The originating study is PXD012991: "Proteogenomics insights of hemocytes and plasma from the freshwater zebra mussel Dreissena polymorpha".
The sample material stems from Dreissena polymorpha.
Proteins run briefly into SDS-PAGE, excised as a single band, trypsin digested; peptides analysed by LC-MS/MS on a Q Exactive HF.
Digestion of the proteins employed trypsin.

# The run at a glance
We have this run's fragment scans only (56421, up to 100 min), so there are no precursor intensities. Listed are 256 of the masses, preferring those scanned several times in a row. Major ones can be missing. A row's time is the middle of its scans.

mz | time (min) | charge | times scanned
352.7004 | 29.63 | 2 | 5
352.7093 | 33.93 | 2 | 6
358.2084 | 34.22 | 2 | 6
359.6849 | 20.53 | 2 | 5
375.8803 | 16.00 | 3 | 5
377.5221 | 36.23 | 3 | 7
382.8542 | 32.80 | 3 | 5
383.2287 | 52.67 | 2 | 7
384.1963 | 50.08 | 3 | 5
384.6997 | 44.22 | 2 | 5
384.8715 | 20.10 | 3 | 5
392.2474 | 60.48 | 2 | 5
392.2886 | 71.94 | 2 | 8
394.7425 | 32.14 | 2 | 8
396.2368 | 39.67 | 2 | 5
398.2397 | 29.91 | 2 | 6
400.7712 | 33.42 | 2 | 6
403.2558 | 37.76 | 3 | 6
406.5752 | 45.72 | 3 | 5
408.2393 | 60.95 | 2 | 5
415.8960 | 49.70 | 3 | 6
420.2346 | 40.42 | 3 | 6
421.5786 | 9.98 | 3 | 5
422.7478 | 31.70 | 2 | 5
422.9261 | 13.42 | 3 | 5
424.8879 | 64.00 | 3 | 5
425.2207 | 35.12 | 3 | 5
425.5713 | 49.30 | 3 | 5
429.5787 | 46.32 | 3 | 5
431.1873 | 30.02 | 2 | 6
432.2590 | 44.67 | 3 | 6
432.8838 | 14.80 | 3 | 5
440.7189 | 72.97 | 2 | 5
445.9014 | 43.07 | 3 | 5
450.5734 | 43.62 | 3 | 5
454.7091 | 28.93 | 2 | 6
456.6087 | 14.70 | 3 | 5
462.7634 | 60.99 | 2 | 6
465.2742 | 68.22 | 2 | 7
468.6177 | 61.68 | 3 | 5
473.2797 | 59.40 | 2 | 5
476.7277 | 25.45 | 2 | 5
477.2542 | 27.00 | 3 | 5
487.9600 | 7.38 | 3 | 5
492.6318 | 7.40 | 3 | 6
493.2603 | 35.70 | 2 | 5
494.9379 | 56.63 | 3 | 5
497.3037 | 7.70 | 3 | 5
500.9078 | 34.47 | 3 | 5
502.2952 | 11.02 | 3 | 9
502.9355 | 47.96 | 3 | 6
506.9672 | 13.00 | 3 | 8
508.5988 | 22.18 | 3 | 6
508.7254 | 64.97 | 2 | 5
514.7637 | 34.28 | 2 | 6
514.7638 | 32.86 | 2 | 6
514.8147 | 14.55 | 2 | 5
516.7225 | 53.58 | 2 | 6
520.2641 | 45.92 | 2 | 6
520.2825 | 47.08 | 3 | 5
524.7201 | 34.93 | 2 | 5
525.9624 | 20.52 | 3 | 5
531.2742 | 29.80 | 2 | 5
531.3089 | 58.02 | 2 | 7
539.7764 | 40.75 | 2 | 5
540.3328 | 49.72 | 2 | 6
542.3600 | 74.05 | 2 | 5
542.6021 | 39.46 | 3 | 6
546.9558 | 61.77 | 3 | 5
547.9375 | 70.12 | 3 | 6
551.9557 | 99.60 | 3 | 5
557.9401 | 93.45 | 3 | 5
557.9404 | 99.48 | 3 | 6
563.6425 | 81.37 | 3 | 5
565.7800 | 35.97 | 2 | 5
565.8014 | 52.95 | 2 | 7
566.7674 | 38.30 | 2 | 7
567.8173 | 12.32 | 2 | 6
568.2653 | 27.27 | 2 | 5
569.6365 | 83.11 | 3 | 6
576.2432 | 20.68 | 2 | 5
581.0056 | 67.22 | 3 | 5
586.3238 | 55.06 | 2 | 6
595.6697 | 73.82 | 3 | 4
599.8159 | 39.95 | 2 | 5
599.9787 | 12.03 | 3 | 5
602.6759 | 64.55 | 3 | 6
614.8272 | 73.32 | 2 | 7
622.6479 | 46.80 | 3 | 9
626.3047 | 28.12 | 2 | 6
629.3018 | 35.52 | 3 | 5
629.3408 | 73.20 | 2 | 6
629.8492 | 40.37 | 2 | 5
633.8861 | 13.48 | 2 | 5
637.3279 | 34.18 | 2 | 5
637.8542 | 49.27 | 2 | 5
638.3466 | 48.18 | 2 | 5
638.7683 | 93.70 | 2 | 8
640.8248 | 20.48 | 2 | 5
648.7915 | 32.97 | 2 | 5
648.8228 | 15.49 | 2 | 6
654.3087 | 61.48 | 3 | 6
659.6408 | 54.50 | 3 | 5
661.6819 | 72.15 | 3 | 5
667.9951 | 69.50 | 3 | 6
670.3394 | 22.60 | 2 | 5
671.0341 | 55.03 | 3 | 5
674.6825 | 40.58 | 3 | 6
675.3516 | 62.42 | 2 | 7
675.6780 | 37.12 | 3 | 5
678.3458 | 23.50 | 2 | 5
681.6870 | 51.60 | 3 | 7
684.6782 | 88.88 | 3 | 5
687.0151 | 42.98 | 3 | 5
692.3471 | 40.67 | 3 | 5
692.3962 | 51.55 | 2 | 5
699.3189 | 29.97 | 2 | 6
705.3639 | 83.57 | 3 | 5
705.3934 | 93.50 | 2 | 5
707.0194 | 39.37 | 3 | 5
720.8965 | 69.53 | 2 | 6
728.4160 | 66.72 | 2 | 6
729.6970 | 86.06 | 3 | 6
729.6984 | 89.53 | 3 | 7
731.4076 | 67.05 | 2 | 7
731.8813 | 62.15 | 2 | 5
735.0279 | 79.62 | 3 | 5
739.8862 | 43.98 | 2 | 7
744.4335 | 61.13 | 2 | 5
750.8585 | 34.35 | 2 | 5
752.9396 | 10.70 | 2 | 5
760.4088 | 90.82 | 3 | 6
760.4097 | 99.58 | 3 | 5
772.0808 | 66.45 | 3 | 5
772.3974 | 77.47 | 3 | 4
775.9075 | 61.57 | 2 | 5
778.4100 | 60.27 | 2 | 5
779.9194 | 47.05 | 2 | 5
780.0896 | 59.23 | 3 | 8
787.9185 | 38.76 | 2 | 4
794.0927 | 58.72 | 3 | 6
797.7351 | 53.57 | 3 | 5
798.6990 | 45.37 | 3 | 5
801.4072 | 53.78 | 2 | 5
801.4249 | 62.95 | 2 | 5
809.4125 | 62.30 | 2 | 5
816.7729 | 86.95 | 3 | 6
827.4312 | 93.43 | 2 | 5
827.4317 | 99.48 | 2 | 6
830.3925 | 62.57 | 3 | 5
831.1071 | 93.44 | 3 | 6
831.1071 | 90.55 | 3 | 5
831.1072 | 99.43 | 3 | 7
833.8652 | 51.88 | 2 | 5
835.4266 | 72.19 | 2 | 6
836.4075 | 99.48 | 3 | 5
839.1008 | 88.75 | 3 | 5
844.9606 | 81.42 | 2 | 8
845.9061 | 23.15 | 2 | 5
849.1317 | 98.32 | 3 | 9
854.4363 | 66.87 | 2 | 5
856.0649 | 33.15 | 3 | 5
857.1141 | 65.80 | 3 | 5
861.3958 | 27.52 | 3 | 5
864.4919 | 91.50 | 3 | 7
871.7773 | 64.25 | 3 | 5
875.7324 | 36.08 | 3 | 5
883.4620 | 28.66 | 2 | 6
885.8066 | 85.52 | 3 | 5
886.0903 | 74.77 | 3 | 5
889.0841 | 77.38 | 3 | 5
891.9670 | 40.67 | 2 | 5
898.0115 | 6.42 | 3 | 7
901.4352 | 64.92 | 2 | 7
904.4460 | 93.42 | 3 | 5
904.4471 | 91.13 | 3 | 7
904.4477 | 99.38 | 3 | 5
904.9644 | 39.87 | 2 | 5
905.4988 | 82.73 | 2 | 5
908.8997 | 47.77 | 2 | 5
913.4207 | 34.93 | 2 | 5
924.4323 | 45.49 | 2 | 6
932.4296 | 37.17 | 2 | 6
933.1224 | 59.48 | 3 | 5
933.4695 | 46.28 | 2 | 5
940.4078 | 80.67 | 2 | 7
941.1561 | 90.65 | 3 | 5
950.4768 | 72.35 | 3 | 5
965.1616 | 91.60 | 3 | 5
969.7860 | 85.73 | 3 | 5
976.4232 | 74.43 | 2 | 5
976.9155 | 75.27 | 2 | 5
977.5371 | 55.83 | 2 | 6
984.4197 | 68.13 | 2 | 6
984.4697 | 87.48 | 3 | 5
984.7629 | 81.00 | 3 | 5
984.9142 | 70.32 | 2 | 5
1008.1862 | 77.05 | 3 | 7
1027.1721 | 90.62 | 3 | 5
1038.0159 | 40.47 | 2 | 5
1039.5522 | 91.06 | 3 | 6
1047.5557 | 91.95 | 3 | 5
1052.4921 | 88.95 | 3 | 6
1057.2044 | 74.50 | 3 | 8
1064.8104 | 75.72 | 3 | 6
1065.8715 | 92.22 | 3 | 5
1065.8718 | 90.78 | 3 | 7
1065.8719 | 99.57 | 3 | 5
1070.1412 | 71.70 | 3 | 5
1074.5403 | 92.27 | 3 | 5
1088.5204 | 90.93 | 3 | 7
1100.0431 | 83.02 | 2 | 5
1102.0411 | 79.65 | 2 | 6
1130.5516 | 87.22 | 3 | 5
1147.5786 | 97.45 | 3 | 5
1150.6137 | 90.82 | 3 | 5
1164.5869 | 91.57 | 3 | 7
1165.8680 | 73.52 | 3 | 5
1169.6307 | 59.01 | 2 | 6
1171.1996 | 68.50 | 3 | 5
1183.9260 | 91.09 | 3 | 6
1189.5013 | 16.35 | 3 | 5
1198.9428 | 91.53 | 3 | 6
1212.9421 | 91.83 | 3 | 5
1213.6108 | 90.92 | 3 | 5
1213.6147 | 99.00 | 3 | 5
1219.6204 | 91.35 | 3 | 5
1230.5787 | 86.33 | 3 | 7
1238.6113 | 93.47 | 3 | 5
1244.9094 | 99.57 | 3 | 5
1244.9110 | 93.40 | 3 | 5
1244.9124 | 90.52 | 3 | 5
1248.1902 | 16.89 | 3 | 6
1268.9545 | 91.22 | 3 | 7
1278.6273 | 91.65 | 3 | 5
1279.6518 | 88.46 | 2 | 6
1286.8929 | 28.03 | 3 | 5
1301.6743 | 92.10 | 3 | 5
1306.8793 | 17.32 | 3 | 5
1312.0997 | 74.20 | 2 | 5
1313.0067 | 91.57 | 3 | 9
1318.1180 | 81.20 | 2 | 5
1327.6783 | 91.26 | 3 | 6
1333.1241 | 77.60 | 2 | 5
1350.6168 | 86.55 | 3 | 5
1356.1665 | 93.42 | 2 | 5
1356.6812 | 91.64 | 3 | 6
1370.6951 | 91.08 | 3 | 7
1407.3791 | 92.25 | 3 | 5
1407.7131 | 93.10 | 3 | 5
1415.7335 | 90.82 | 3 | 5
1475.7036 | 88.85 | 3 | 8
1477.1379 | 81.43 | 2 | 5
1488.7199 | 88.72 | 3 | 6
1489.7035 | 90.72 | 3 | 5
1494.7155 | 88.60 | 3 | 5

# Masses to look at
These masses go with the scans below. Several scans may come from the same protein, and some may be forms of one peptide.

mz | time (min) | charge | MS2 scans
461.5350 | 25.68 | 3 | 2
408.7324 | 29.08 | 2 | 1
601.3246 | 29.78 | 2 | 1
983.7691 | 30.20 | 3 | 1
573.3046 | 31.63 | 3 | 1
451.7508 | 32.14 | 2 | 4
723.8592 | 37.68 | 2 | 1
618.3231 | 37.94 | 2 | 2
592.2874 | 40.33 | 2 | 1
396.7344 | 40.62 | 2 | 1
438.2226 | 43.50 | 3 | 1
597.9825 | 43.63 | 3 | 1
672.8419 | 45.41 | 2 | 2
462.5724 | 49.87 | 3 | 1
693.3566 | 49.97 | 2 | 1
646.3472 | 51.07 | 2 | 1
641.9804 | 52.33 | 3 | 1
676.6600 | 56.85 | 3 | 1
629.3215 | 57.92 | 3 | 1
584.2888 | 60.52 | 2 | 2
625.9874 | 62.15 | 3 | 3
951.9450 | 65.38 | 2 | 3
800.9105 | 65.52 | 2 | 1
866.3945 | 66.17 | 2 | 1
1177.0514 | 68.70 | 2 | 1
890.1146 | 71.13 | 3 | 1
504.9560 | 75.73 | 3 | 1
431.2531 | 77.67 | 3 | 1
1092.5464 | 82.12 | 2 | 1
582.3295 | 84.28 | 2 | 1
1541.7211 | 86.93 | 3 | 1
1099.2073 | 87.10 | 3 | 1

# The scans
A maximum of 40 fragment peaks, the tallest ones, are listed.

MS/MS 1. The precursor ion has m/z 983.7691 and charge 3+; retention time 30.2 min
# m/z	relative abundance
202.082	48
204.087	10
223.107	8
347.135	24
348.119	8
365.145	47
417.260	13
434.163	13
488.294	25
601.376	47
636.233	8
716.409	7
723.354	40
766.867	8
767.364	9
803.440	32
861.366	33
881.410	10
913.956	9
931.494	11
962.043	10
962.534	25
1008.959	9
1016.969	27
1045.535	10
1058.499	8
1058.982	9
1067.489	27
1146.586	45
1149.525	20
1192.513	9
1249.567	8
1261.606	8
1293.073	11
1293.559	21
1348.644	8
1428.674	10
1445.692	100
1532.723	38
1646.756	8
Matched peaks: 1445.69 [y13] | 202.08 [b2] | 365.15 [b3] | 601.38 [y5] | 1146.59 [y10] | 723.35 [y13^2] | 1532.72 [y14] | 803.44 [y7] | 1067.49 [y20^2] | 1016.97 [y19^2] | 488.29 [y4] | 347.14 [b3-18] | 434.16 [b4-18] | 417.26 [y3] | 1293.07 [y24^2] | 931.49 [y8] | 1428.67 [y13-17] | 1045.54 [y9] | 767.36 [y14^2+i] | 1058.98 [y20-17^2] | 1348.64 [y12] | 1249.57 [y23^2] | 1058.50 [y20-18^2] | 766.87 [y14^2] | 636.23 [b6-17] | 1261.61 [y11] | 348.12 [b3-17] | 1646.76 [y15] | 716.41 [y6]
First choice: NSYSNSYTGTNNNSPSDTNQSDLANKR
Estimated probability: 0.99

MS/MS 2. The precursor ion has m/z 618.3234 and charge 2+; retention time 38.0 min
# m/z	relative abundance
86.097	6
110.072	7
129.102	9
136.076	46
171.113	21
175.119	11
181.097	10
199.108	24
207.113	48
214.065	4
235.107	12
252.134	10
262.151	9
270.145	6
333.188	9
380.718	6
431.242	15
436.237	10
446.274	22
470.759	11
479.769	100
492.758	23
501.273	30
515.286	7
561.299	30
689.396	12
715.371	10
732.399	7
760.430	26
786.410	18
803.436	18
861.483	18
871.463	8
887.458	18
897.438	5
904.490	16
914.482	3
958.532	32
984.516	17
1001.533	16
Matched peaks: none made
First choice: unassigned

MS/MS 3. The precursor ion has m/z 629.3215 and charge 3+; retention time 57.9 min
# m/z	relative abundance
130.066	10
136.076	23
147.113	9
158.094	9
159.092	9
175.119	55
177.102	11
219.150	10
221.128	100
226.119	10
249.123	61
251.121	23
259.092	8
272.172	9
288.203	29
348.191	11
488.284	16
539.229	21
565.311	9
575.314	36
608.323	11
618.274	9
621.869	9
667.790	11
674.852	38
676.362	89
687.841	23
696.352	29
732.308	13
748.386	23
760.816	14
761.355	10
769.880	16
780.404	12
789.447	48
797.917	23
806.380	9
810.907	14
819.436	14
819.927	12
Matched peaks: 221.13 [a2] | 249.12 [b2] | 175.12 [y1] | 789.45 [y6-18] | 696.35 [y11^2] | 687.84 [y11-17^2] | 769.88 [y12^2] | 810.91 [y13-17^2] | 348.19 [b3] | 226.12 [PQ internal] | 158.09 [y1-17]
First choice: TFVFPQETEK(+43.01)SAFRR
Estimated probability: 0.30

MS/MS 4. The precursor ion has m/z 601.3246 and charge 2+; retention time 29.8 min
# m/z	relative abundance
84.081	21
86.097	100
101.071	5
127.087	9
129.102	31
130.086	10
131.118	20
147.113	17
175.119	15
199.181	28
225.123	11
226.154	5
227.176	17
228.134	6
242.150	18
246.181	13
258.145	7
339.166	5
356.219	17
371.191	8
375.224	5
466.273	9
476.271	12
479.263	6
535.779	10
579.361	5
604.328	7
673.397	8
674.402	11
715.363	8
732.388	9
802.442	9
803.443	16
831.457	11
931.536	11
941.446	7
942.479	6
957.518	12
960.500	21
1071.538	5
Matched peaks: 86.10 [L/I immonium] | 129.10 [y1-18] | 84.08 [K-17 immonium] | 960.50 [y8] | 242.15 [b2] | 147.11 [y1] | 476.27 [y4] | 831.46 [y7] | 225.12 [b2-17] | 535.78 [y9-18^2] | 130.09 [y1-17] | 732.39 [y6] | 371.19 [b3] | 715.36 [y6-17] | 604.33 [y5] | 258.15 [y2-18] | 228.13 [VQ internal] | 1071.54 [y9-17] | 101.07 [Q immonium]
First choice: IQEVQQSIEK
Estimated probability: 0.99

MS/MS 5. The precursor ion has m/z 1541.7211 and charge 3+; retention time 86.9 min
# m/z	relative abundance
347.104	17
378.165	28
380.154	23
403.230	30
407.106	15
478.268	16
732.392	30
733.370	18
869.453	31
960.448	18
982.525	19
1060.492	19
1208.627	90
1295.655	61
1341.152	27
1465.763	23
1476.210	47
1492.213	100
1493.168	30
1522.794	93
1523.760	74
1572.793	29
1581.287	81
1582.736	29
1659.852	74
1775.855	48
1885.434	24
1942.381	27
Matched peaks: 1522.79 [y14] | 1208.63 [y10] | 1581.29 [y28^2] | 1659.85 [y15] | 1523.76 [y27-18^2] | 1295.66 [y11] | 1476.21 [y26^2] | 869.45 [y7] | 732.39 [y6] | 403.23 [y3] | 1572.79 [y28-17^2] | 378.17 [b3] | 1465.76 [y13] | 982.53 [y8] | 347.10 [DAC(+57.02) internal] | 407.11 [C(+57.02)MD internal]
First choice: VYDAC(+57.02)MDAFDC(+57.02)LPLSALMNQQFLC(+57.02)VHGGLSPEIHTLDDIR selected as M+1
Estimated probability: 0.85

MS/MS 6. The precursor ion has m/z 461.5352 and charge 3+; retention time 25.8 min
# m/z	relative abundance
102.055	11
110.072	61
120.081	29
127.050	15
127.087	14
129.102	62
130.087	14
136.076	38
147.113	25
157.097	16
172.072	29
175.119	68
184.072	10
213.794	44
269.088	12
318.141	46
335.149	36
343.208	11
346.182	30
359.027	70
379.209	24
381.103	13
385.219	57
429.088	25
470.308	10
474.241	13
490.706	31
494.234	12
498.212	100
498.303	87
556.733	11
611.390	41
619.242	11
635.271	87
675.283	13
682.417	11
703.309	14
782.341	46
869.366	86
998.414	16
Matched peaks: 498.21 [y3] | 635.27 [y4] | 869.37 [y6] | 175.12 [y1] | 129.10 [a2] | 110.07 [H immonium] | 318.14 [y4^2] | 782.34 [y5] | 136.08 [Y immonium] | 335.15 [y2] | 490.71 [y7-18^2] | 172.07 [GN internal] | 120.08 [F immonium] | 998.41 [y7] | 157.10 [b2] | 556.73 [y8^2] | 102.06 [E immonium]
First choice: VGNNESFHYC(+57.02)R
Estimated probability: 0.99
Likely also present: RVEIIANDQGNR, charge 3, m/z 462.25; its peaks: 346.18 [y3] | 385.22 [b3] | 474.24 [y4] | 498.30 [b4] | 611.39 [b5] | 703.31 [y6]

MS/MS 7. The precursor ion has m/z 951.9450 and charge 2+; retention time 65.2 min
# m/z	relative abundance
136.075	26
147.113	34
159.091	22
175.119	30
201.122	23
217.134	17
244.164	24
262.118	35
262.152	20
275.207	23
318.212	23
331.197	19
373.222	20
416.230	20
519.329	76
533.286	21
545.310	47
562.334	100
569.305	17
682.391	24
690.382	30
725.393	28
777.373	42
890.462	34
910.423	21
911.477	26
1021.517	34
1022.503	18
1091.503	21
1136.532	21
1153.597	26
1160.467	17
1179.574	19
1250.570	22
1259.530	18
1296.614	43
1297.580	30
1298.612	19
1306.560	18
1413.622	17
Matched peaks: 562.33 [y4] | 545.31 [y4-17] | 147.11 [y1] | 725.39 [y5] | 136.08 [Y immonium] | 318.21 [y2] | 159.09 [W immonium] | 416.23 [PFK(+43.01) internal] | 1179.57 [y9-17] | 1160.47 [b10-18]
First choice: GDFNSWNQTQYPFK(+43.01)K
Estimated probability: 0.15
Other possibilities: (+43.01)-GDFNSWNQTQYPFKK (prob. 0.10)
Same sequence; the site is what is uncertain.

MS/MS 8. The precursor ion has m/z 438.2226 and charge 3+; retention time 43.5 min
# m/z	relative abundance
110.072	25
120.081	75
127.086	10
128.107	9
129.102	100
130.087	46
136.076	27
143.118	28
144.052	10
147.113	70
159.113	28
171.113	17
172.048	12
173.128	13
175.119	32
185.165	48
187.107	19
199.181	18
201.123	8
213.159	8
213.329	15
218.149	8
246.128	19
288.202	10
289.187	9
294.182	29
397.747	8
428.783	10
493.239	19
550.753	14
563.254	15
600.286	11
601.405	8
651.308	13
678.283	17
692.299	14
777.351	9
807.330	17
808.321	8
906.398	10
Matched peaks: 129.10 [y1-18] | 120.08 [F immonium] | 147.11 [y1] | 185.17 [a2] | 130.09 [y1-17] | 294.18 [y2] | 493.24 [y8^2] | 550.75 [y9^2] | 600.29 [y10^2] | 213.16 [b2]
First choice: IVDGSRFDEFK
Estimated probability: 0.99

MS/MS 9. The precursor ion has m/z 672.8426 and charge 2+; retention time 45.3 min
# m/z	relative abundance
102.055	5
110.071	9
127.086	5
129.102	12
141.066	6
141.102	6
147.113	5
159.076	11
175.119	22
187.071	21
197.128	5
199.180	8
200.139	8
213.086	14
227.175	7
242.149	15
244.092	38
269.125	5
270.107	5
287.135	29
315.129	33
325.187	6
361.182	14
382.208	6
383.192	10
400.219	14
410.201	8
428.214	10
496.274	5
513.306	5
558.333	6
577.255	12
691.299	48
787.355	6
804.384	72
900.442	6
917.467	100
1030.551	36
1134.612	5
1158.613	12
Matched peaks: 917.47 [y8] | 804.38 [y7] | 691.30 [y6] | 244.09 [b3] | 1030.55 [y9] | 315.13 [b4] | 287.14 [y2-17] | 175.12 [y1] | 187.07 [b2] | 242.15 [GAI internal] | 361.18 [y3] | 400.22 [a5] | 577.26 [y5] | 1158.61 [y11] | 159.08 [a2] | 428.21 [b5] | 199.18 [IL-28 internal] | 410.20 [b5-18] | 227.18 [IL internal] | 900.44 [y8-17] | 787.36 [y7-17] | 102.06 [E immonium]
First choice: GEGAILLNSEGER
Estimated probability: 0.99

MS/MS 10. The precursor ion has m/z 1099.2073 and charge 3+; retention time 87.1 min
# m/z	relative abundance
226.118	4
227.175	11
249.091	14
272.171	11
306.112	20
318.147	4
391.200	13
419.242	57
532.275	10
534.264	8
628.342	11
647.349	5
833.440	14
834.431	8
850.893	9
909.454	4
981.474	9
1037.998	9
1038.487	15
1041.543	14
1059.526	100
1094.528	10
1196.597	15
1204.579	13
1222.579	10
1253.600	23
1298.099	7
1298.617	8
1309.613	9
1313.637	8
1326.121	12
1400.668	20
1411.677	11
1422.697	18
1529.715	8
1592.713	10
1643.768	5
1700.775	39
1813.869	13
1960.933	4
Matched peaks: 1059.53 [y8] | 419.24 [y3] | 1700.78 [y14] | 1253.60 [y10] | 306.11 [TM(+15.99)G internal] | 1400.67 [y11] | 1196.60 [y9] | 249.09 [TM(+15.99) internal] | 833.44 [y6] | 391.20 [YLN internal] | 1813.87 [y15] | 1204.58 [y20^2] | 1326.12 [y23^2] | 272.17 [y2] | 227.18 [b2] | 532.28 [b5] | 1094.53 [y18^2] | 1038.00 [y17^2] | 850.89 [y14^2] | 534.26 [y4] | 1529.72 [y12] | 647.35 [y5] | 1643.77 [y13] | 318.15 [M(+15.99)GL internal] | 1960.93 [y16]
First choice: LITM(+15.99)GLGGEGYLNFIGNEFGHPEWLDFPR
Estimated probability: 0.90

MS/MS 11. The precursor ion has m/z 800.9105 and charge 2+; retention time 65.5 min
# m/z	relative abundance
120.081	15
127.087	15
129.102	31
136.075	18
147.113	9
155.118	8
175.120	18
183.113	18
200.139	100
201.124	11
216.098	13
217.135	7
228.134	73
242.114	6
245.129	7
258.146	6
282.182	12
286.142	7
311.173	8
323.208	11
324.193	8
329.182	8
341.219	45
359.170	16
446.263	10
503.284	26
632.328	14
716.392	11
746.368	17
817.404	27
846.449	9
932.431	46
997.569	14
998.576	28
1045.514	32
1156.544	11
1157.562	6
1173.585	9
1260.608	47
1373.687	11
Matched peaks: 200.14 [a2] | 228.13 [b2] | 1260.61 [y12] | 932.43 [y9] | 341.22 [b3] | 1045.51 [y10] | 129.10 [y1-18] | 817.40 [y8] | 503.28 [y5] | 183.11 [LS-18 internal] | 746.37 [y7] | 632.33 [y6] | 216.10 [SQ internal] | 323.21 [b3-18] | 1373.69 [y13] | 1156.54 [y11-17] | 201.12 [LS internal] | 446.26 [y4] | 1173.59 [y11] | 147.11 [y1] | 311.17 [LSQ-18 internal] | 329.18 [LSQ internal] | 324.19 [b3-17] | 258.15 [y2-18]
First choice: NLLSQIDANEGGLEK
Estimated probability: 0.99

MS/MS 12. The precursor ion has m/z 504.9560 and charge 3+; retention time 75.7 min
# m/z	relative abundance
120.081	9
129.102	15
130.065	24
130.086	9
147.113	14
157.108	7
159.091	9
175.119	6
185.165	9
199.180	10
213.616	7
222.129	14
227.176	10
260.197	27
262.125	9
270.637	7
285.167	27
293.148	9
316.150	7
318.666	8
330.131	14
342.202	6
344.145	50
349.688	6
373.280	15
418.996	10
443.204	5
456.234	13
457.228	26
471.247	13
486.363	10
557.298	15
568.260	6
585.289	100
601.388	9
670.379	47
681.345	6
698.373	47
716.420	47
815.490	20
Matched peaks: 585.29 [b4] | 344.15 [DDI internal] | 670.38 [a5] | 698.37 [b5] | 716.42 [y6] | 285.17 [b2] | 260.20 [y2] | 457.23 [DDIL internal] | 815.49 [y7] | 129.10 [y1-18] | 373.28 [y3] | 147.11 [y1] | 330.13 [VDD internal] | 471.25 [b3] | 486.36 [y4] | 199.18 [IL-28 internal] | 227.18 [IL internal] | 159.09 [W immonium] | 293.15 [b4^2] | 130.09 [y1-17] | 601.39 [y5] | 342.20 [DIL internal] | 349.69 [b5^2] | 568.26 [b4-17] | 681.35 [b5-17]
First choice: RQWNLVDDILLK
Estimated probability: 0.99

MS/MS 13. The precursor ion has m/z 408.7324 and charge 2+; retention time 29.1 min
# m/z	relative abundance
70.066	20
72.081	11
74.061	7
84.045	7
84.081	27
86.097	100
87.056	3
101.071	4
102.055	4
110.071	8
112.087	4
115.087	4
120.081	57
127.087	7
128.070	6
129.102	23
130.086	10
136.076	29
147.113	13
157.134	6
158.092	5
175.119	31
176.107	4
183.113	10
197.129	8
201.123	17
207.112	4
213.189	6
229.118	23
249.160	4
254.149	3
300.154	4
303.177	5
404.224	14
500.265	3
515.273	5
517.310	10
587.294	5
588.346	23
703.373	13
Matched peaks: 86.10 [L/I immonium] | 175.12 [y1] | 588.35 [y5] | 229.12 [b2] | 201.12 [a2] | 404.22 [y3] | 703.37 [y6] | 517.31 [y4] | 84.05 [Q-17 immonium] | 74.06 [T immonium] | 303.18 [y2] | 158.09 [y1-17] | 300.15 [b3] | 112.09 [R-17 immonium] | 101.07 [Q immonium]
First choice: LDALTQR
Estimated probability: 0.99

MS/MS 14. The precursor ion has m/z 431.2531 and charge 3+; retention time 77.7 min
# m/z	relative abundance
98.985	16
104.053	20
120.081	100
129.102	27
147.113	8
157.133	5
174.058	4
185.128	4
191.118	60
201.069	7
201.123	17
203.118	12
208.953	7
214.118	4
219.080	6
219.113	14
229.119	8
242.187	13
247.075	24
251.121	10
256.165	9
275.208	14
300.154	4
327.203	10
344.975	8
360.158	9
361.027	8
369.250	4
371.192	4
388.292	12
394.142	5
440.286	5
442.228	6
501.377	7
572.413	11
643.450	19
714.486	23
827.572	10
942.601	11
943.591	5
Matched peaks: 120.08 [F immonium] | 191.12 [a2] | 129.10 [y1-18] | 247.08 [MD internal] | 714.49 [y7] | 104.05 [M immonium] | 643.45 [y6] | 201.12 [DL-28 internal] | 275.21 [y2] | 219.11 [b2] | 242.19 [LK internal] | 388.29 [y3] | 572.41 [y5] | 942.60 [y9] | 827.57 [y8] | 327.20 [LAAA internal] | 256.17 [LAA internal] | 360.16 [MDL internal] | 229.12 [DL internal] | 147.11 [y1] | 501.38 [y4] | 219.08 [MD-28 internal] | 394.14 [FMD internal] | 157.13 [LA-28 internal] | 185.13 [LA internal] | 300.15 [DLA internal] | 214.12 [AAA internal] | 369.25 [AAIL internal] | 371.19 [DLAA internal]
First choice: AFMDLAAAILKK
Estimated probability: 0.99

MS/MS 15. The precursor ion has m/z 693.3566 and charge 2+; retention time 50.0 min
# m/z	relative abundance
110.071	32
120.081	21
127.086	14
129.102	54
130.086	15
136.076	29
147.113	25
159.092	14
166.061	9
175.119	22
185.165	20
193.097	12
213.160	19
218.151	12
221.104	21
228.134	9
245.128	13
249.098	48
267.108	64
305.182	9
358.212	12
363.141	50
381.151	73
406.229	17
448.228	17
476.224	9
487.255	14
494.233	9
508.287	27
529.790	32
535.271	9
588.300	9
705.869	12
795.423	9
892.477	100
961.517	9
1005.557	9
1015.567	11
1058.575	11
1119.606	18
Matched peaks: 892.48 [y8] | 381.15 [b3] | 267.11 [b2] | 129.10 [y1-18] | 363.14 [b3-18] | 249.10 [b2-18] | 110.07 [H immonium] | 147.11 [y1] | 120.08 [F immonium] | 1119.61 [y10] | 406.23 [y4] | 130.09 [y1-17] | 487.26 [PFLE internal] | 245.13 [PF internal] | 358.21 [IPF internal] | 218.15 [y2] | 1005.56 [y9] | 305.18 [y3] | 535.27 [y5] | 795.42 [y7] | 228.13 [NI internal] | 494.23 [b4] | 476.22 [b4-18] | 588.30 [PFLET internal]
First choice: EHNIPFLETSAK
Estimated probability: 0.99

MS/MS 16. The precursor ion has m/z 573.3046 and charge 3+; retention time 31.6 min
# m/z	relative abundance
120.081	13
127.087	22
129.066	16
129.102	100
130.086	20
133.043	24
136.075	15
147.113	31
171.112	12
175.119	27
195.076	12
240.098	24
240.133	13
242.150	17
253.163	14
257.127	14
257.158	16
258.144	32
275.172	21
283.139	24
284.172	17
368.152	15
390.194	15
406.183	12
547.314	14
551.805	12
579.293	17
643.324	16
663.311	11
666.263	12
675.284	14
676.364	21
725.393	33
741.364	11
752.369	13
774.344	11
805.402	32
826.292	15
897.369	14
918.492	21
Matched peaks: 129.10 [y1-18] | 725.39 [y7] | 147.11 [y1] | 130.09 [y1-17] | 284.17 [y2] | 752.37 [b7] | 171.11 [a2]
First choice: TPGRDPQQLGGLDVHK
Estimated probability: 0.90

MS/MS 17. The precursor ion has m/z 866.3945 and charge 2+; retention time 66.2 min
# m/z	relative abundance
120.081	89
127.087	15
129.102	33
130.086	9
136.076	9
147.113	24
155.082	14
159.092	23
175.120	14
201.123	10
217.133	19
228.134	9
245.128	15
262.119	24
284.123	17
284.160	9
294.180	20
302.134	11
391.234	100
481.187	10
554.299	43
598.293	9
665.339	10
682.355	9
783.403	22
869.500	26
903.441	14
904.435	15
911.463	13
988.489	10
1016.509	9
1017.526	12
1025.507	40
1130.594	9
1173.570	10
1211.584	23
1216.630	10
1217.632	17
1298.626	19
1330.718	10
Matched peaks: 391.23 [y3] | 120.08 [F immonium] | 554.30 [y4] | 1025.51 [y8] | 129.10 [y1-18] | 147.11 [y1] | 262.12 [FN internal] | 159.09 [W immonium] | 1211.58 [y9] | 783.40 [y6] | 294.18 [y2] | 217.13 [PF-28 internal] | 1298.63 [y10] | 245.13 [PF internal] | 911.46 [y7] | 136.08 [Y immonium] | 130.09 [y1-17] | 682.36 [y5]
First choice: GDFNSWNQTQYPFK
Estimated probability: 0.99

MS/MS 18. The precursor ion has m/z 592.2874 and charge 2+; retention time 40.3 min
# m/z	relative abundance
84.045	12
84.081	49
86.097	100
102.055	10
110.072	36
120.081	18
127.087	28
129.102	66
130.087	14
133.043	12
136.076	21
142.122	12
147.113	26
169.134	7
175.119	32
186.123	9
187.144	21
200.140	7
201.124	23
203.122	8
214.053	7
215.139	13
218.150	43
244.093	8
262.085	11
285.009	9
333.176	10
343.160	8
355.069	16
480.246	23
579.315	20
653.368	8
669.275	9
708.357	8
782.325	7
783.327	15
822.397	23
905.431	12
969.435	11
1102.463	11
Matched peaks: 86.10 [L/I immonium] | 129.10 [y1-18] | 84.08 [K-17 immonium] | 218.15 [y2] | 147.11 [y1] | 822.40 [y7] | 480.25 [y4] | 201.12 [y2-17] | 187.14 [a2] | 579.32 [y5] | 120.08 [F immonium] | 130.09 [y1-17] | 215.14 [b2] | 84.05 [E-18 immonium] | 905.43 [y8-64] | 969.44 [y8] | 262.09 [M(+15.99)N internal] | 333.18 [y3] | 102.06 [E immonium] | 343.16 [NEV internal] | 244.09 [NE internal] | 708.36 [y6] | 200.14 [y2-18]
First choice: LTM(+15.99)NEVFDAK
Estimated probability: 0.99

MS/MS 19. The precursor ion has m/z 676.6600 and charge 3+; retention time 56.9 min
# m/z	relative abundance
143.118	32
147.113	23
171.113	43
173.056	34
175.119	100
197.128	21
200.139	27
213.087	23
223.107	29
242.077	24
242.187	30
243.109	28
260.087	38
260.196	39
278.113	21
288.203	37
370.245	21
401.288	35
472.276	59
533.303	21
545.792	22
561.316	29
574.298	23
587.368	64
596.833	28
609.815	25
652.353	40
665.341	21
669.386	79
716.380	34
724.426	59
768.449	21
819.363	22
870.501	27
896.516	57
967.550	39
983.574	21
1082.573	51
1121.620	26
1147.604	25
Matched peaks: none made
First choice: unknown

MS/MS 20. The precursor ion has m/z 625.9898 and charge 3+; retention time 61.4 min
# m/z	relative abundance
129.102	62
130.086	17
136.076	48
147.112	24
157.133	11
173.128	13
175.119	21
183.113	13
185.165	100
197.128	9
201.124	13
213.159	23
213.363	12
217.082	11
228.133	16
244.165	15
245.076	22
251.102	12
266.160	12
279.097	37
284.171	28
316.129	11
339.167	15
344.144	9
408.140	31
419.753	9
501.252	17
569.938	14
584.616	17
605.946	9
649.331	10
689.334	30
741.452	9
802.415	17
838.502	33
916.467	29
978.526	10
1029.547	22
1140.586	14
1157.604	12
Matched peaks: 185.17 [a2] | 129.10 [y1-18] | 136.08 [Y immonium] | 279.10 [YD internal] | 408.14 [YDE internal] | 689.33 [y6] | 916.47 [y8] | 284.17 [y2] | 147.11 [y1] | 213.16 [b2] | 1029.55 [y9] | 245.08 [DE internal] | 802.42 [y7] | 130.09 [y1-17] | 228.13 [VQ internal] | 1140.59 [y10-17] | 251.10 [YD-28 internal] | 1157.60 [y10] | 266.16 [y2-18] | 217.08 [DE-28 internal] | 344.14 [DEV internal]
First choice: VIYDEVQLNLGNAYHK
Estimated probability: 0.99

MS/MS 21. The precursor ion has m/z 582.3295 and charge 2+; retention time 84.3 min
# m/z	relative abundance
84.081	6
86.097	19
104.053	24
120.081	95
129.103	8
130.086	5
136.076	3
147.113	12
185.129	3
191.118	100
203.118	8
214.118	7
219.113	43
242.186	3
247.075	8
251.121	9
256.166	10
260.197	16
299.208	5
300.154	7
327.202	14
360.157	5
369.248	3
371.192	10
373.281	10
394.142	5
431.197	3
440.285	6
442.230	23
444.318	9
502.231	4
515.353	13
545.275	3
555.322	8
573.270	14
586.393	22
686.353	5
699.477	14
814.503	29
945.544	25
Against scan 14, the neutral mass is about 128.09 Da lighter. The peaks in common include scan 14's b2 and y1. Moved by the same mass: scan 14's y3 to 260.20 (y2 here), y4 to 373.28 (y3 here), y5 to 444.32 (y4 here), y6 to 515.35 (y5 here), y7 to 586.39 (y6 here).
Matched peaks: 191.12 [a2] | 120.08 [F immonium] | 219.11 [b2] | 814.50 [y8] | 945.54 [y9] | 104.05 [M immonium] | 586.39 [y6] | 86.10 [L/I immonium] | 260.20 [y2] | 699.48 [y7] | 327.20 [LAAA internal] | 515.35 [y5] | 147.11 [y1] | 373.28 [y3] | 256.17 [LAA internal] | 371.19 [DLAA internal] | 444.32 [y4] | 129.10 [y1-18] | 247.08 [MD internal] | 300.15 [DLA internal] | 214.12 [AAA internal] | 84.08 [K-17 immonium] | 394.14 [FMD internal] | 130.09 [y1-17] | 360.16 [MDL internal] | 185.13 [LA internal] | 431.20 [MDLA internal] | 242.19 [y2-18] | 369.25 [AAIL internal]
First choice: AFMDLAAAILK
Estimated probability: 0.99

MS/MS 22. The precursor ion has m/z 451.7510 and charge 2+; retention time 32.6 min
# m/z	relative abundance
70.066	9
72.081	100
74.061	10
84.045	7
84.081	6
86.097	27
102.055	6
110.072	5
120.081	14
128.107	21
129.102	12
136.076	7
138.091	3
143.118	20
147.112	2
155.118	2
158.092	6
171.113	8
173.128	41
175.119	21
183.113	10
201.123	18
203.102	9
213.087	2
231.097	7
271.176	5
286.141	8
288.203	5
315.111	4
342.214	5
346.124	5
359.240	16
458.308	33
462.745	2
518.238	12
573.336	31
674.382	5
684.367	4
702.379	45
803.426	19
Matched peaks: 72.08 [V immonium] | 702.38 [y6] | 173.13 [a2] | 458.31 [y4] | 573.34 [y5] | 86.10 [L/I immonium] | 175.12 [y1] | 143.12 [VA-28 internal] | 803.43 [y7] | 201.12 [b2] | 359.24 [y3] | 183.11 [b2-18] | 74.06 [T immonium] | 203.10 [TE-28 internal] | 171.11 [VA internal] | 286.14 [DVA internal] | 84.05 [E-18 immonium] | 231.10 [TE internal] | 102.06 [E immonium] | 158.09 [y1-17] | 346.12 [TED internal] | 288.20 [y2] | 271.18 [y2-17] | 342.21 [y3-17] | 684.37 [y6-18] | 213.09 [TE-18 internal]
First choice: VTEDVALR
Estimated probability: 0.99

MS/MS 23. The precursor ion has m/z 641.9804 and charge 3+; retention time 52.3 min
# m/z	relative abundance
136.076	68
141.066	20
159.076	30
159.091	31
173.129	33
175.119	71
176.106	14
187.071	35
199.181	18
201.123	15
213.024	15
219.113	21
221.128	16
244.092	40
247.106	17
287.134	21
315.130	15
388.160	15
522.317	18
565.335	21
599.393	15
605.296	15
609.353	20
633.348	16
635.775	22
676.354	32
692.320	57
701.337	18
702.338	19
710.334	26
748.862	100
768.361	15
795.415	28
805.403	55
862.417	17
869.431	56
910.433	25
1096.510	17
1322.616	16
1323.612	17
Compared with scan 9, this peptide measures about 579.25 Da heavier. Shared peaks include scan 9's b2, b3, b4 and y1.
Matched peaks: 748.86 [y12^2] | 175.12 [y1] | 136.08 [Y immonium] | 692.32 [y11^2] | 869.43 [y15^2] | 805.40 [y13^2] | 244.09 [b3] | 187.07 [b2] | 159.08 [a2] | 635.78 [y10^2] | 287.13 [y2-17] | 315.13 [b4]
First choice: GEGAILLNSEGERYMER
Estimated probability: 0.90
Likely also present: QYGGPPPEWDGESPLHR, charge 3, m/z 641.29; its peaks: 522.32 [y4] | 795.42 [y7] | 910.43 [y8] | 1096.51 [y9] | 1322.62 [y11]

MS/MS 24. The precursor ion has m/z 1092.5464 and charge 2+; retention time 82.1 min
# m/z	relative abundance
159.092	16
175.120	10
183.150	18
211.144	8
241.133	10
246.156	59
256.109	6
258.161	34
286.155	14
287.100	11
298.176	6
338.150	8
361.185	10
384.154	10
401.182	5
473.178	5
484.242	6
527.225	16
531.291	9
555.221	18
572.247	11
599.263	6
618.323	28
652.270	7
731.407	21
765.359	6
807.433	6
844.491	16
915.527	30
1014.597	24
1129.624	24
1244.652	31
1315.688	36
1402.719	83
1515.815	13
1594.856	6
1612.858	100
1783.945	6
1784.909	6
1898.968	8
Matched peaks: 1612.86 [y16] | 1402.72 [y14] | 246.16 [y2] | 1315.69 [y13] | 258.16 [a2] | 1244.65 [y12] | 915.53 [y9] | 618.32 [y6] | 1129.62 [y11] | 1014.60 [y10] | 731.41 [y7] | 555.22 [b5-17] | 183.15 [PI-28 internal] | 844.49 [y8] | 159.09 [W immonium] | 286.16 [b2] | 1515.82 [y15] | 287.10 [DGN internal] | 572.25 [b5] | 384.15 [DGNP internal] | 361.19 [y3] | 175.12 [y1] | 531.29 [y5] | 211.14 [PI internal] | 652.27 [b6-17] | 298.18 [PIS internal] | 1594.86 [y16-18] | 765.36 [b7-17] | 484.24 [PISAD internal] | 401.18 [b3]
First choice: WVDGNPISADDVALLSAVDAR
Estimated probability: 0.99

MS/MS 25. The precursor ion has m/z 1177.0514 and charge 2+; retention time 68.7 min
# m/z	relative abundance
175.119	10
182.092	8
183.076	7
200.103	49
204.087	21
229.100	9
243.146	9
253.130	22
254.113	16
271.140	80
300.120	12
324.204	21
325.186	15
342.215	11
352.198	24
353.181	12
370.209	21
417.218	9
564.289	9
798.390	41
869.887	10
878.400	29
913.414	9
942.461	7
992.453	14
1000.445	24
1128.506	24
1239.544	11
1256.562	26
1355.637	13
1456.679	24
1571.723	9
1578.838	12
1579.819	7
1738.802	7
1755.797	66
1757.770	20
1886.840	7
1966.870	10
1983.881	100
Matched peaks: 1983.88 [y17] | 271.14 [b3] | 1755.80 [y15] | 200.10 [b2] | 798.39 [y6] | 878.40 [y15^2] | 1256.56 [y10] | 352.20 [b4-18] | 1000.45 [y8] | 1128.51 [y9] | 1456.68 [y12] | 253.13 [b3-18] | 370.21 [b4] | 254.11 [b3-17] | 992.45 [y17^2] | 1355.64 [y11] | 353.18 [b4-17] | 300.12 [PSD internal] | 1239.54 [y10-17] | 342.22 [a4] | 869.89 [y15-17^2] | 1966.87 [y17-17] | 175.12 [y1] | 229.10 [PM internal] | 913.41 [y7] | 417.22 [y3] | 243.15 [a3] | 1571.72 [y13] | 564.29 [y4] | 182.09 [b2-18] | 183.08 [b2-17] | 1886.84 [y16]
First choice: QAAVPMPSDTVQQSDSFFQNR
Estimated probability: 0.99

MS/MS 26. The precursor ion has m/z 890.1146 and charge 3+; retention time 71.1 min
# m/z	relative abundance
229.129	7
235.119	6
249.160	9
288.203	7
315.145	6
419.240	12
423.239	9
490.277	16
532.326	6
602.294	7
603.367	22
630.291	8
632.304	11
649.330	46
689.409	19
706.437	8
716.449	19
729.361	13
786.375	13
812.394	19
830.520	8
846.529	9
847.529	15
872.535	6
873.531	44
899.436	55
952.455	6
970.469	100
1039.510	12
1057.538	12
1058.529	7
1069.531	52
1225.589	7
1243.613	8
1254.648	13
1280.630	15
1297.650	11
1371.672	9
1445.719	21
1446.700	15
Matched peaks: 970.47 [y8] | 899.44 [y7] | 1069.53 [y9] | 649.33 [y5] | 812.39 [y6] | 1280.63 [y11-17] | 729.36 [b6] | 786.38 [b7] | 1057.54 [b10] | 1039.51 [b10-18] | 632.30 [y5-17] | 1297.65 [y11] | 1371.67 [b12] | 249.16 [a2] | 423.24 [y3] | 1243.61 [b11] | 630.29 [b5] | 229.13 [GK(+43.01) internal] | 1225.59 [b11-18] | 602.29 [a5] | 315.15 [WQ internal] | 952.46 [y8-18]
First choice: IYESHVGIASWQGK(+43.01)VASYPEFTR
Estimated probability: 0.90

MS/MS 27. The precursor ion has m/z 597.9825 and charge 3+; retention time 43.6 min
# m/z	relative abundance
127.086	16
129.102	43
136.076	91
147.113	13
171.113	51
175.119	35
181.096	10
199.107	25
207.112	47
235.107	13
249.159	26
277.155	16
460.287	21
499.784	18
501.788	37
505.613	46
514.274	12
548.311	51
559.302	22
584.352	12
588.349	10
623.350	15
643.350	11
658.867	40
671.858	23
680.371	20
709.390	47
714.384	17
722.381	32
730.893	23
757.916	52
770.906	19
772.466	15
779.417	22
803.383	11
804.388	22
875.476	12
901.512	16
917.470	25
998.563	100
Matched peaks: none made
First choice: unidentified

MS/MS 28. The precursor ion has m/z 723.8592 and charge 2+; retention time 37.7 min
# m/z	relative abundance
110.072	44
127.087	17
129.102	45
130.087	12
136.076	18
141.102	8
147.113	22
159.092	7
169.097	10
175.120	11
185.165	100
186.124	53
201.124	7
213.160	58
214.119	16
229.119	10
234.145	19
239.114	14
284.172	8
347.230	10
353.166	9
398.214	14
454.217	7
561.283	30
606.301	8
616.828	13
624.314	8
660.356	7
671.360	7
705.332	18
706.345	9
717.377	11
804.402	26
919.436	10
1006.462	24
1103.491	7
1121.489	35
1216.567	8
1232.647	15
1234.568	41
Matched peaks: 185.17 [a2] | 213.16 [b2] | 129.10 [y1-18] | 110.07 [H immonium] | 1234.57 [y12] | 1121.49 [y11] | 561.28 [y5] | 804.40 [y8] | 1006.46 [y10] | 147.11 [y1] | 136.08 [Y immonium] | 398.21 [y4] | 130.09 [y1-17] | 717.38 [y7] | 229.12 [LD internal] | 919.44 [y9] | 1216.57 [y12-18] | 284.17 [y2] | 660.36 [y6] | 1103.49 [y11-18] | 201.12 [LD-28 internal]
First choice: IVLDSDSGVYGGHK
Estimated probability: 0.90

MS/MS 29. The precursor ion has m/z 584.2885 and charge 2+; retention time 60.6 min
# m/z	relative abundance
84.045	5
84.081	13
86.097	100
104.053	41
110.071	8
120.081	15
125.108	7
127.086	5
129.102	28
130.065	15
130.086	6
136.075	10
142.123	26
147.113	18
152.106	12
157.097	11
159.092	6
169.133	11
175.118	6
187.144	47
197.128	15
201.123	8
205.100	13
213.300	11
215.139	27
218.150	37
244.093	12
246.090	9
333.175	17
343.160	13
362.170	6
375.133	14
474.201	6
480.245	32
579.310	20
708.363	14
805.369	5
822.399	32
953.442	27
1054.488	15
Against scan 18, this peptide measures about 16.00 Da lighter. Recurring here: that scan's b2, y1, y2, y3, y4, y5, y6 and y7. Moved by the same mass: that scan's y8 to 953.44.
Matched peaks: 86.10 [L/I immonium] | 187.14 [a2] | 104.05 [M immonium] | 218.15 [y2] | 480.25 [y4] | 822.40 [y7] | 129.10 [y1-18] | 215.14 [b2] | 953.44 [y8] | 579.31 [y5] | 147.11 [y1] | 333.18 [y3] | 1054.49 [y9] | 120.08 [F immonium] | 197.13 [b2-18] | 375.13 [MNE internal] | 708.36 [y6] | 84.08 [K-17 immonium] | 343.16 [NEV internal] | 244.09 [NE internal] | 246.09 [MN internal] | 201.12 [y2-17] | 474.20 [MNEV internal] | 130.09 [y1-17] | 362.17 [VFD internal] | 805.37 [y7-17] | 84.05 [E-18 immonium]
First choice: LTMNEVFDAK
Estimated probability: 0.99

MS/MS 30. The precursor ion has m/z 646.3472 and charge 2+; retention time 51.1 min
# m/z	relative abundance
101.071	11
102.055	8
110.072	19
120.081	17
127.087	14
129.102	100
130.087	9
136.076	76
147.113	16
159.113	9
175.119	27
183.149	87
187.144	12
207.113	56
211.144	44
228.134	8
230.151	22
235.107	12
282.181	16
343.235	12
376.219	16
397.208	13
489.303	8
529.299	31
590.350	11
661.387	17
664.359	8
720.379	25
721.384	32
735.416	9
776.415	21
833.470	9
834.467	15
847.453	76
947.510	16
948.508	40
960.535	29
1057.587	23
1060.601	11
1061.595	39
Matched peaks: 129.10 [y1-18] | 847.45 [y8] | 136.08 [Y immonium] | 207.11 [a2] | 529.30 [y10^2] | 960.54 [y9] | 1057.59 [y10] | 776.42 [y7] | 661.39 [y6] | 147.11 [y1] | 376.22 [y3] | 282.18 [PLA internal] | 397.21 [PLAD internal] | 235.11 [b2] | 590.35 [y5] | 101.07 [Q immonium] | 130.09 [y1-17] | 489.30 [y4]
First choice: AYPLADATLTQK
Estimated probability: 0.99

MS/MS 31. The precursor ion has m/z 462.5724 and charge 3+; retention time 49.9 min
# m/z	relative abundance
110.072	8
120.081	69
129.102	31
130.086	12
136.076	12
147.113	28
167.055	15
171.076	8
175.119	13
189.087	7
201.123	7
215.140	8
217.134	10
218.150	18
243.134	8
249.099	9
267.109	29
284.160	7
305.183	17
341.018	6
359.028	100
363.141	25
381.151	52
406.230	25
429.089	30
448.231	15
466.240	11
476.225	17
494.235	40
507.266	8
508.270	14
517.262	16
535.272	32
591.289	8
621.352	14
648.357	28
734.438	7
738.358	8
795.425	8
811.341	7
The same neutral mass as scan 15, at another charge and at about the same time. Shared peaks include scan 15's b3, b4, y1, y2, y3, y4, y5 and y7.
Matched peaks: 120.08 [F immonium] | 381.15 [b3] | 494.24 [b4] | 535.27 [y5] | 129.10 [y1-18] | 267.11 [b2] | 147.11 [y1] | 648.36 [y6] | 406.23 [y4] | 363.14 [b3-18] | 218.15 [y2] | 305.18 [y3] | 476.23 [b4-18] | 517.26 [y5-18] | 130.09 [y1-17] | 466.24 [a4] | 249.10 [b2-18] | 171.08 [TS-18 internal] | 738.36 [b6] | 243.13 [LE internal] | 795.43 [y7] | 110.07 [H immonium] | 215.14 [LE-28 internal] | 591.29 [b5] | 201.12 [y2-17] | 189.09 [TS internal]
First choice: EHNIPFLETSAK
Estimated probability: 0.99

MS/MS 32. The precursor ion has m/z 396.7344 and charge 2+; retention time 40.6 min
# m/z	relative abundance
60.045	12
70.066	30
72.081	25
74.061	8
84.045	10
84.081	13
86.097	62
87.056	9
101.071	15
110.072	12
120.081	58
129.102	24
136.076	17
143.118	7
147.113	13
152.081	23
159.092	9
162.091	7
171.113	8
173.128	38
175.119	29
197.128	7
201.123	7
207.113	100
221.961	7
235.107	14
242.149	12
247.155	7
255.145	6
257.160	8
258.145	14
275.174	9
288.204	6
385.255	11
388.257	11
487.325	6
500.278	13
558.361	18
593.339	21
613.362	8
Matched peaks: 207.11 [a2] | 86.10 [L/I immonium] | 120.08 [F immonium] | 72.08 [V immonium] | 129.10 [y1-18] | 558.36 [y5] | 101.07 [Q immonium] | 235.11 [b2] | 258.15 [y2-17] | 84.08 [K-17 immonium] | 147.11 [y1] | 242.15 [LQ internal] | 60.05 [a1] | 388.26 [y3] | 84.05 [Q-17 immonium] | 275.17 [y2] | 171.11 [AV internal] | 257.16 [y2-18] | 143.12 [AV-28 internal] | 487.33 [y4]
First choice: SFAVLQK
Estimated probability: 0.99

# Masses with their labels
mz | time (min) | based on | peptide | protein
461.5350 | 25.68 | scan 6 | VGNNESFHYC(+57.02)R | 1,4-alpha-glucan branching enzyme (A0A9D4MWM9)
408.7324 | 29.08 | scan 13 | LDALTQR | C1q domain-containing protein (A0A9D4EUZ5)
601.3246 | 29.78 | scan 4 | IQEVQQSIEK | Ribosomal protein eL8/eL30/eS12/Gadd45 domain-containing protein (A0A9D4M3X6)
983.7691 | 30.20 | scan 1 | NSYSNSYTGTNNNSPSDTNQSDLANKR | protein-tyrosine-phosphatase (A0A9D4JXX9)
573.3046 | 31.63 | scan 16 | TPGRDPQQLGGLDVHK | Ras-related protein Rab-10 (A0A9D4BHC5)
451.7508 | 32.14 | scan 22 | VTEDVALR | Serine/threonine-protein phosphatase (A0A9D4LSF6)
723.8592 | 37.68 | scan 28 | IVLDSDSGVYGGHK | 1,4-alpha-glucan branching enzyme (A0A9D4MWM9)
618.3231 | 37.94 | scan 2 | no label | -
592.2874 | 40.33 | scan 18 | LTM(+15.99)NEVFDAK | Serine/threonine-protein phosphatase (A0A9D4LSF6)
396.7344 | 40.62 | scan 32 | SFAVLQK | Sulfatase N-terminal domain-containing protein (A0A9D4MSR7)
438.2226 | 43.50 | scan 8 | IVDGSRFDEFK | methylcrotonoyl-CoA carboxylase (A0A9D4QTR7)
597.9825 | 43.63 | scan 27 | no label | -
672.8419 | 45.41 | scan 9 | GEGAILLNSEGER | FAD-dependent oxidoreductase 2 FAD-binding domain-containing protein (A0A9D4NM23)
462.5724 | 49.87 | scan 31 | EHNIPFLETSAK | Ras-related protein Rab-10 (A0A9D4BHC5)
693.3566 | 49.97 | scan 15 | EHNIPFLETSAK | Ras-related protein Rab-10 (A0A9D4BHC5)
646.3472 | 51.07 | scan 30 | AYPLADATLTQK | Ribosomal protein eL8/eL30/eS12/Gadd45 domain-containing protein (A0A9D4M3X6)
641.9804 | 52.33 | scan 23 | GEGAILLNSEGERYMER | FAD-dependent oxidoreductase 2 FAD-binding domain-containing protein (A0A9D4NM23)
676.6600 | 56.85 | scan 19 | no label | -
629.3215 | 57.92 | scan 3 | TFVFPQETEK(+43.01)SAFRR (only a guess) | protein-tyrosine-phosphatase (A0A9D4JXX9), if the peptide is right
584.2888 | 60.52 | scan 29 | LTMNEVFDAK | Serine/threonine-protein phosphatase (A0A9D4LSF6)
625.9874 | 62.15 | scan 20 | VIYDEVQLNLGNAYHK | C1q domain-containing protein (A0A9D4EUZ5)
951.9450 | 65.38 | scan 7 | GDFNSWNQTQYPFK(+43.01)K (only a guess) | 1,4-alpha-glucan branching enzyme (A0A9D4MWM9), if the peptide is right
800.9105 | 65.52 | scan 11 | NLLSQIDANEGGLEK | a variant or close relative of 1,4-alpha-glucan branching enzyme (A0A9D4MWM9)
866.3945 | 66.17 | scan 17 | GDFNSWNQTQYPFK | 1,4-alpha-glucan branching enzyme (A0A9D4MWM9)
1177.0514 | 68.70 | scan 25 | QAAVPMPSDTVQQSDSFFQNR | Sulfatase N-terminal domain-containing protein (A0A9D4MSR7)
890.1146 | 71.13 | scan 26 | IYESHVGIASWQGK(+43.01)VASYPEFTR | 1,4-alpha-glucan branching enzyme (A0A9D4MWM9)
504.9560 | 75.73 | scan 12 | RQWNLVDDILLK | a variant or close relative of 1,4-alpha-glucan branching enzyme (A0A9D4MWM9)
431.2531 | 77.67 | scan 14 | AFMDLAAAILKK | Ras-related protein Rab-10 (A0A9D4BHC5)
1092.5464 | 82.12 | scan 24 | WVDGNPISADDVALLSAVDAR | C-type lectin domain-containing protein (A0A9D4GPR0)
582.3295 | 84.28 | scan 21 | AFMDLAAAILK | Ras-related protein Rab-10 (A0A9D4BHC5)
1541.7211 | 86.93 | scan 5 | VYDAC(+57.02)MDAFDC(+57.02)LPLSALMNQQFLC(+57.02)VHGGLSPEIHTLDDIR selected as M+1 | Serine/threonine-protein phosphatase (A0A9D4LSF6)
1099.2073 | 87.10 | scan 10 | LITM(+15.99)GLGGEGYLNFIGNEFGHPEWLDFPR | 1,4-alpha-glucan branching enzyme (A0A9D4MWM9)

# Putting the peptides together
- Scans 4 and 30: 2 peptides of Ribosomal protein eL8/eL30/eS12/Gadd45 domain-containing protein (DPMN_032528, A0A9D4M3X6). These scans cover residues 9-20 and 115-124 of its 127 residues.
- Scans 5, 18, 22 and 29: 3 peptides of Serine/threonine-protein phosphatase (DPMN_027203, A0A9D4LSF6). These scans cover residues 26-35, 53-60 and 171-210 of its 383 residues.
- Scans 6, 10, 11, 12, 17, 26 and 28: 7 peptides of 1,4-alpha-glucan branching enzyme (DPMN_007684, A0A9D4MWM9) or of its close relatives. Scan 7 may belong here too.
- Scans 9 and 23: 2 peptides of FAD-dependent oxidoreductase 2 FAD-binding domain-containing protein (DPMN_021448, A0A9D4NM23). These scans cover residues 55-71 of its 97 residues.
- Scans 13 and 20: 2 peptides of C1q domain-containing protein (DPMN_163973, A0A9D4EUZ5). These scans cover residues 258-264 and 298-313 of its 408 residues.
- Scans 14, 15, 16, 21 and 31: 4 peptides of Ras-related protein Rab-10 (DPMN_082337, A0A9D4BHC5). These scans cover residues 143-154 and 162-189 of its 199 residues.
- Scans 25 and 32: 2 peptides of Sulfatase N-terminal domain-containing protein (DPMN_007145, A0A9D4MSR7). These scans cover residues 209-229 and 437-443 of its 466 residues.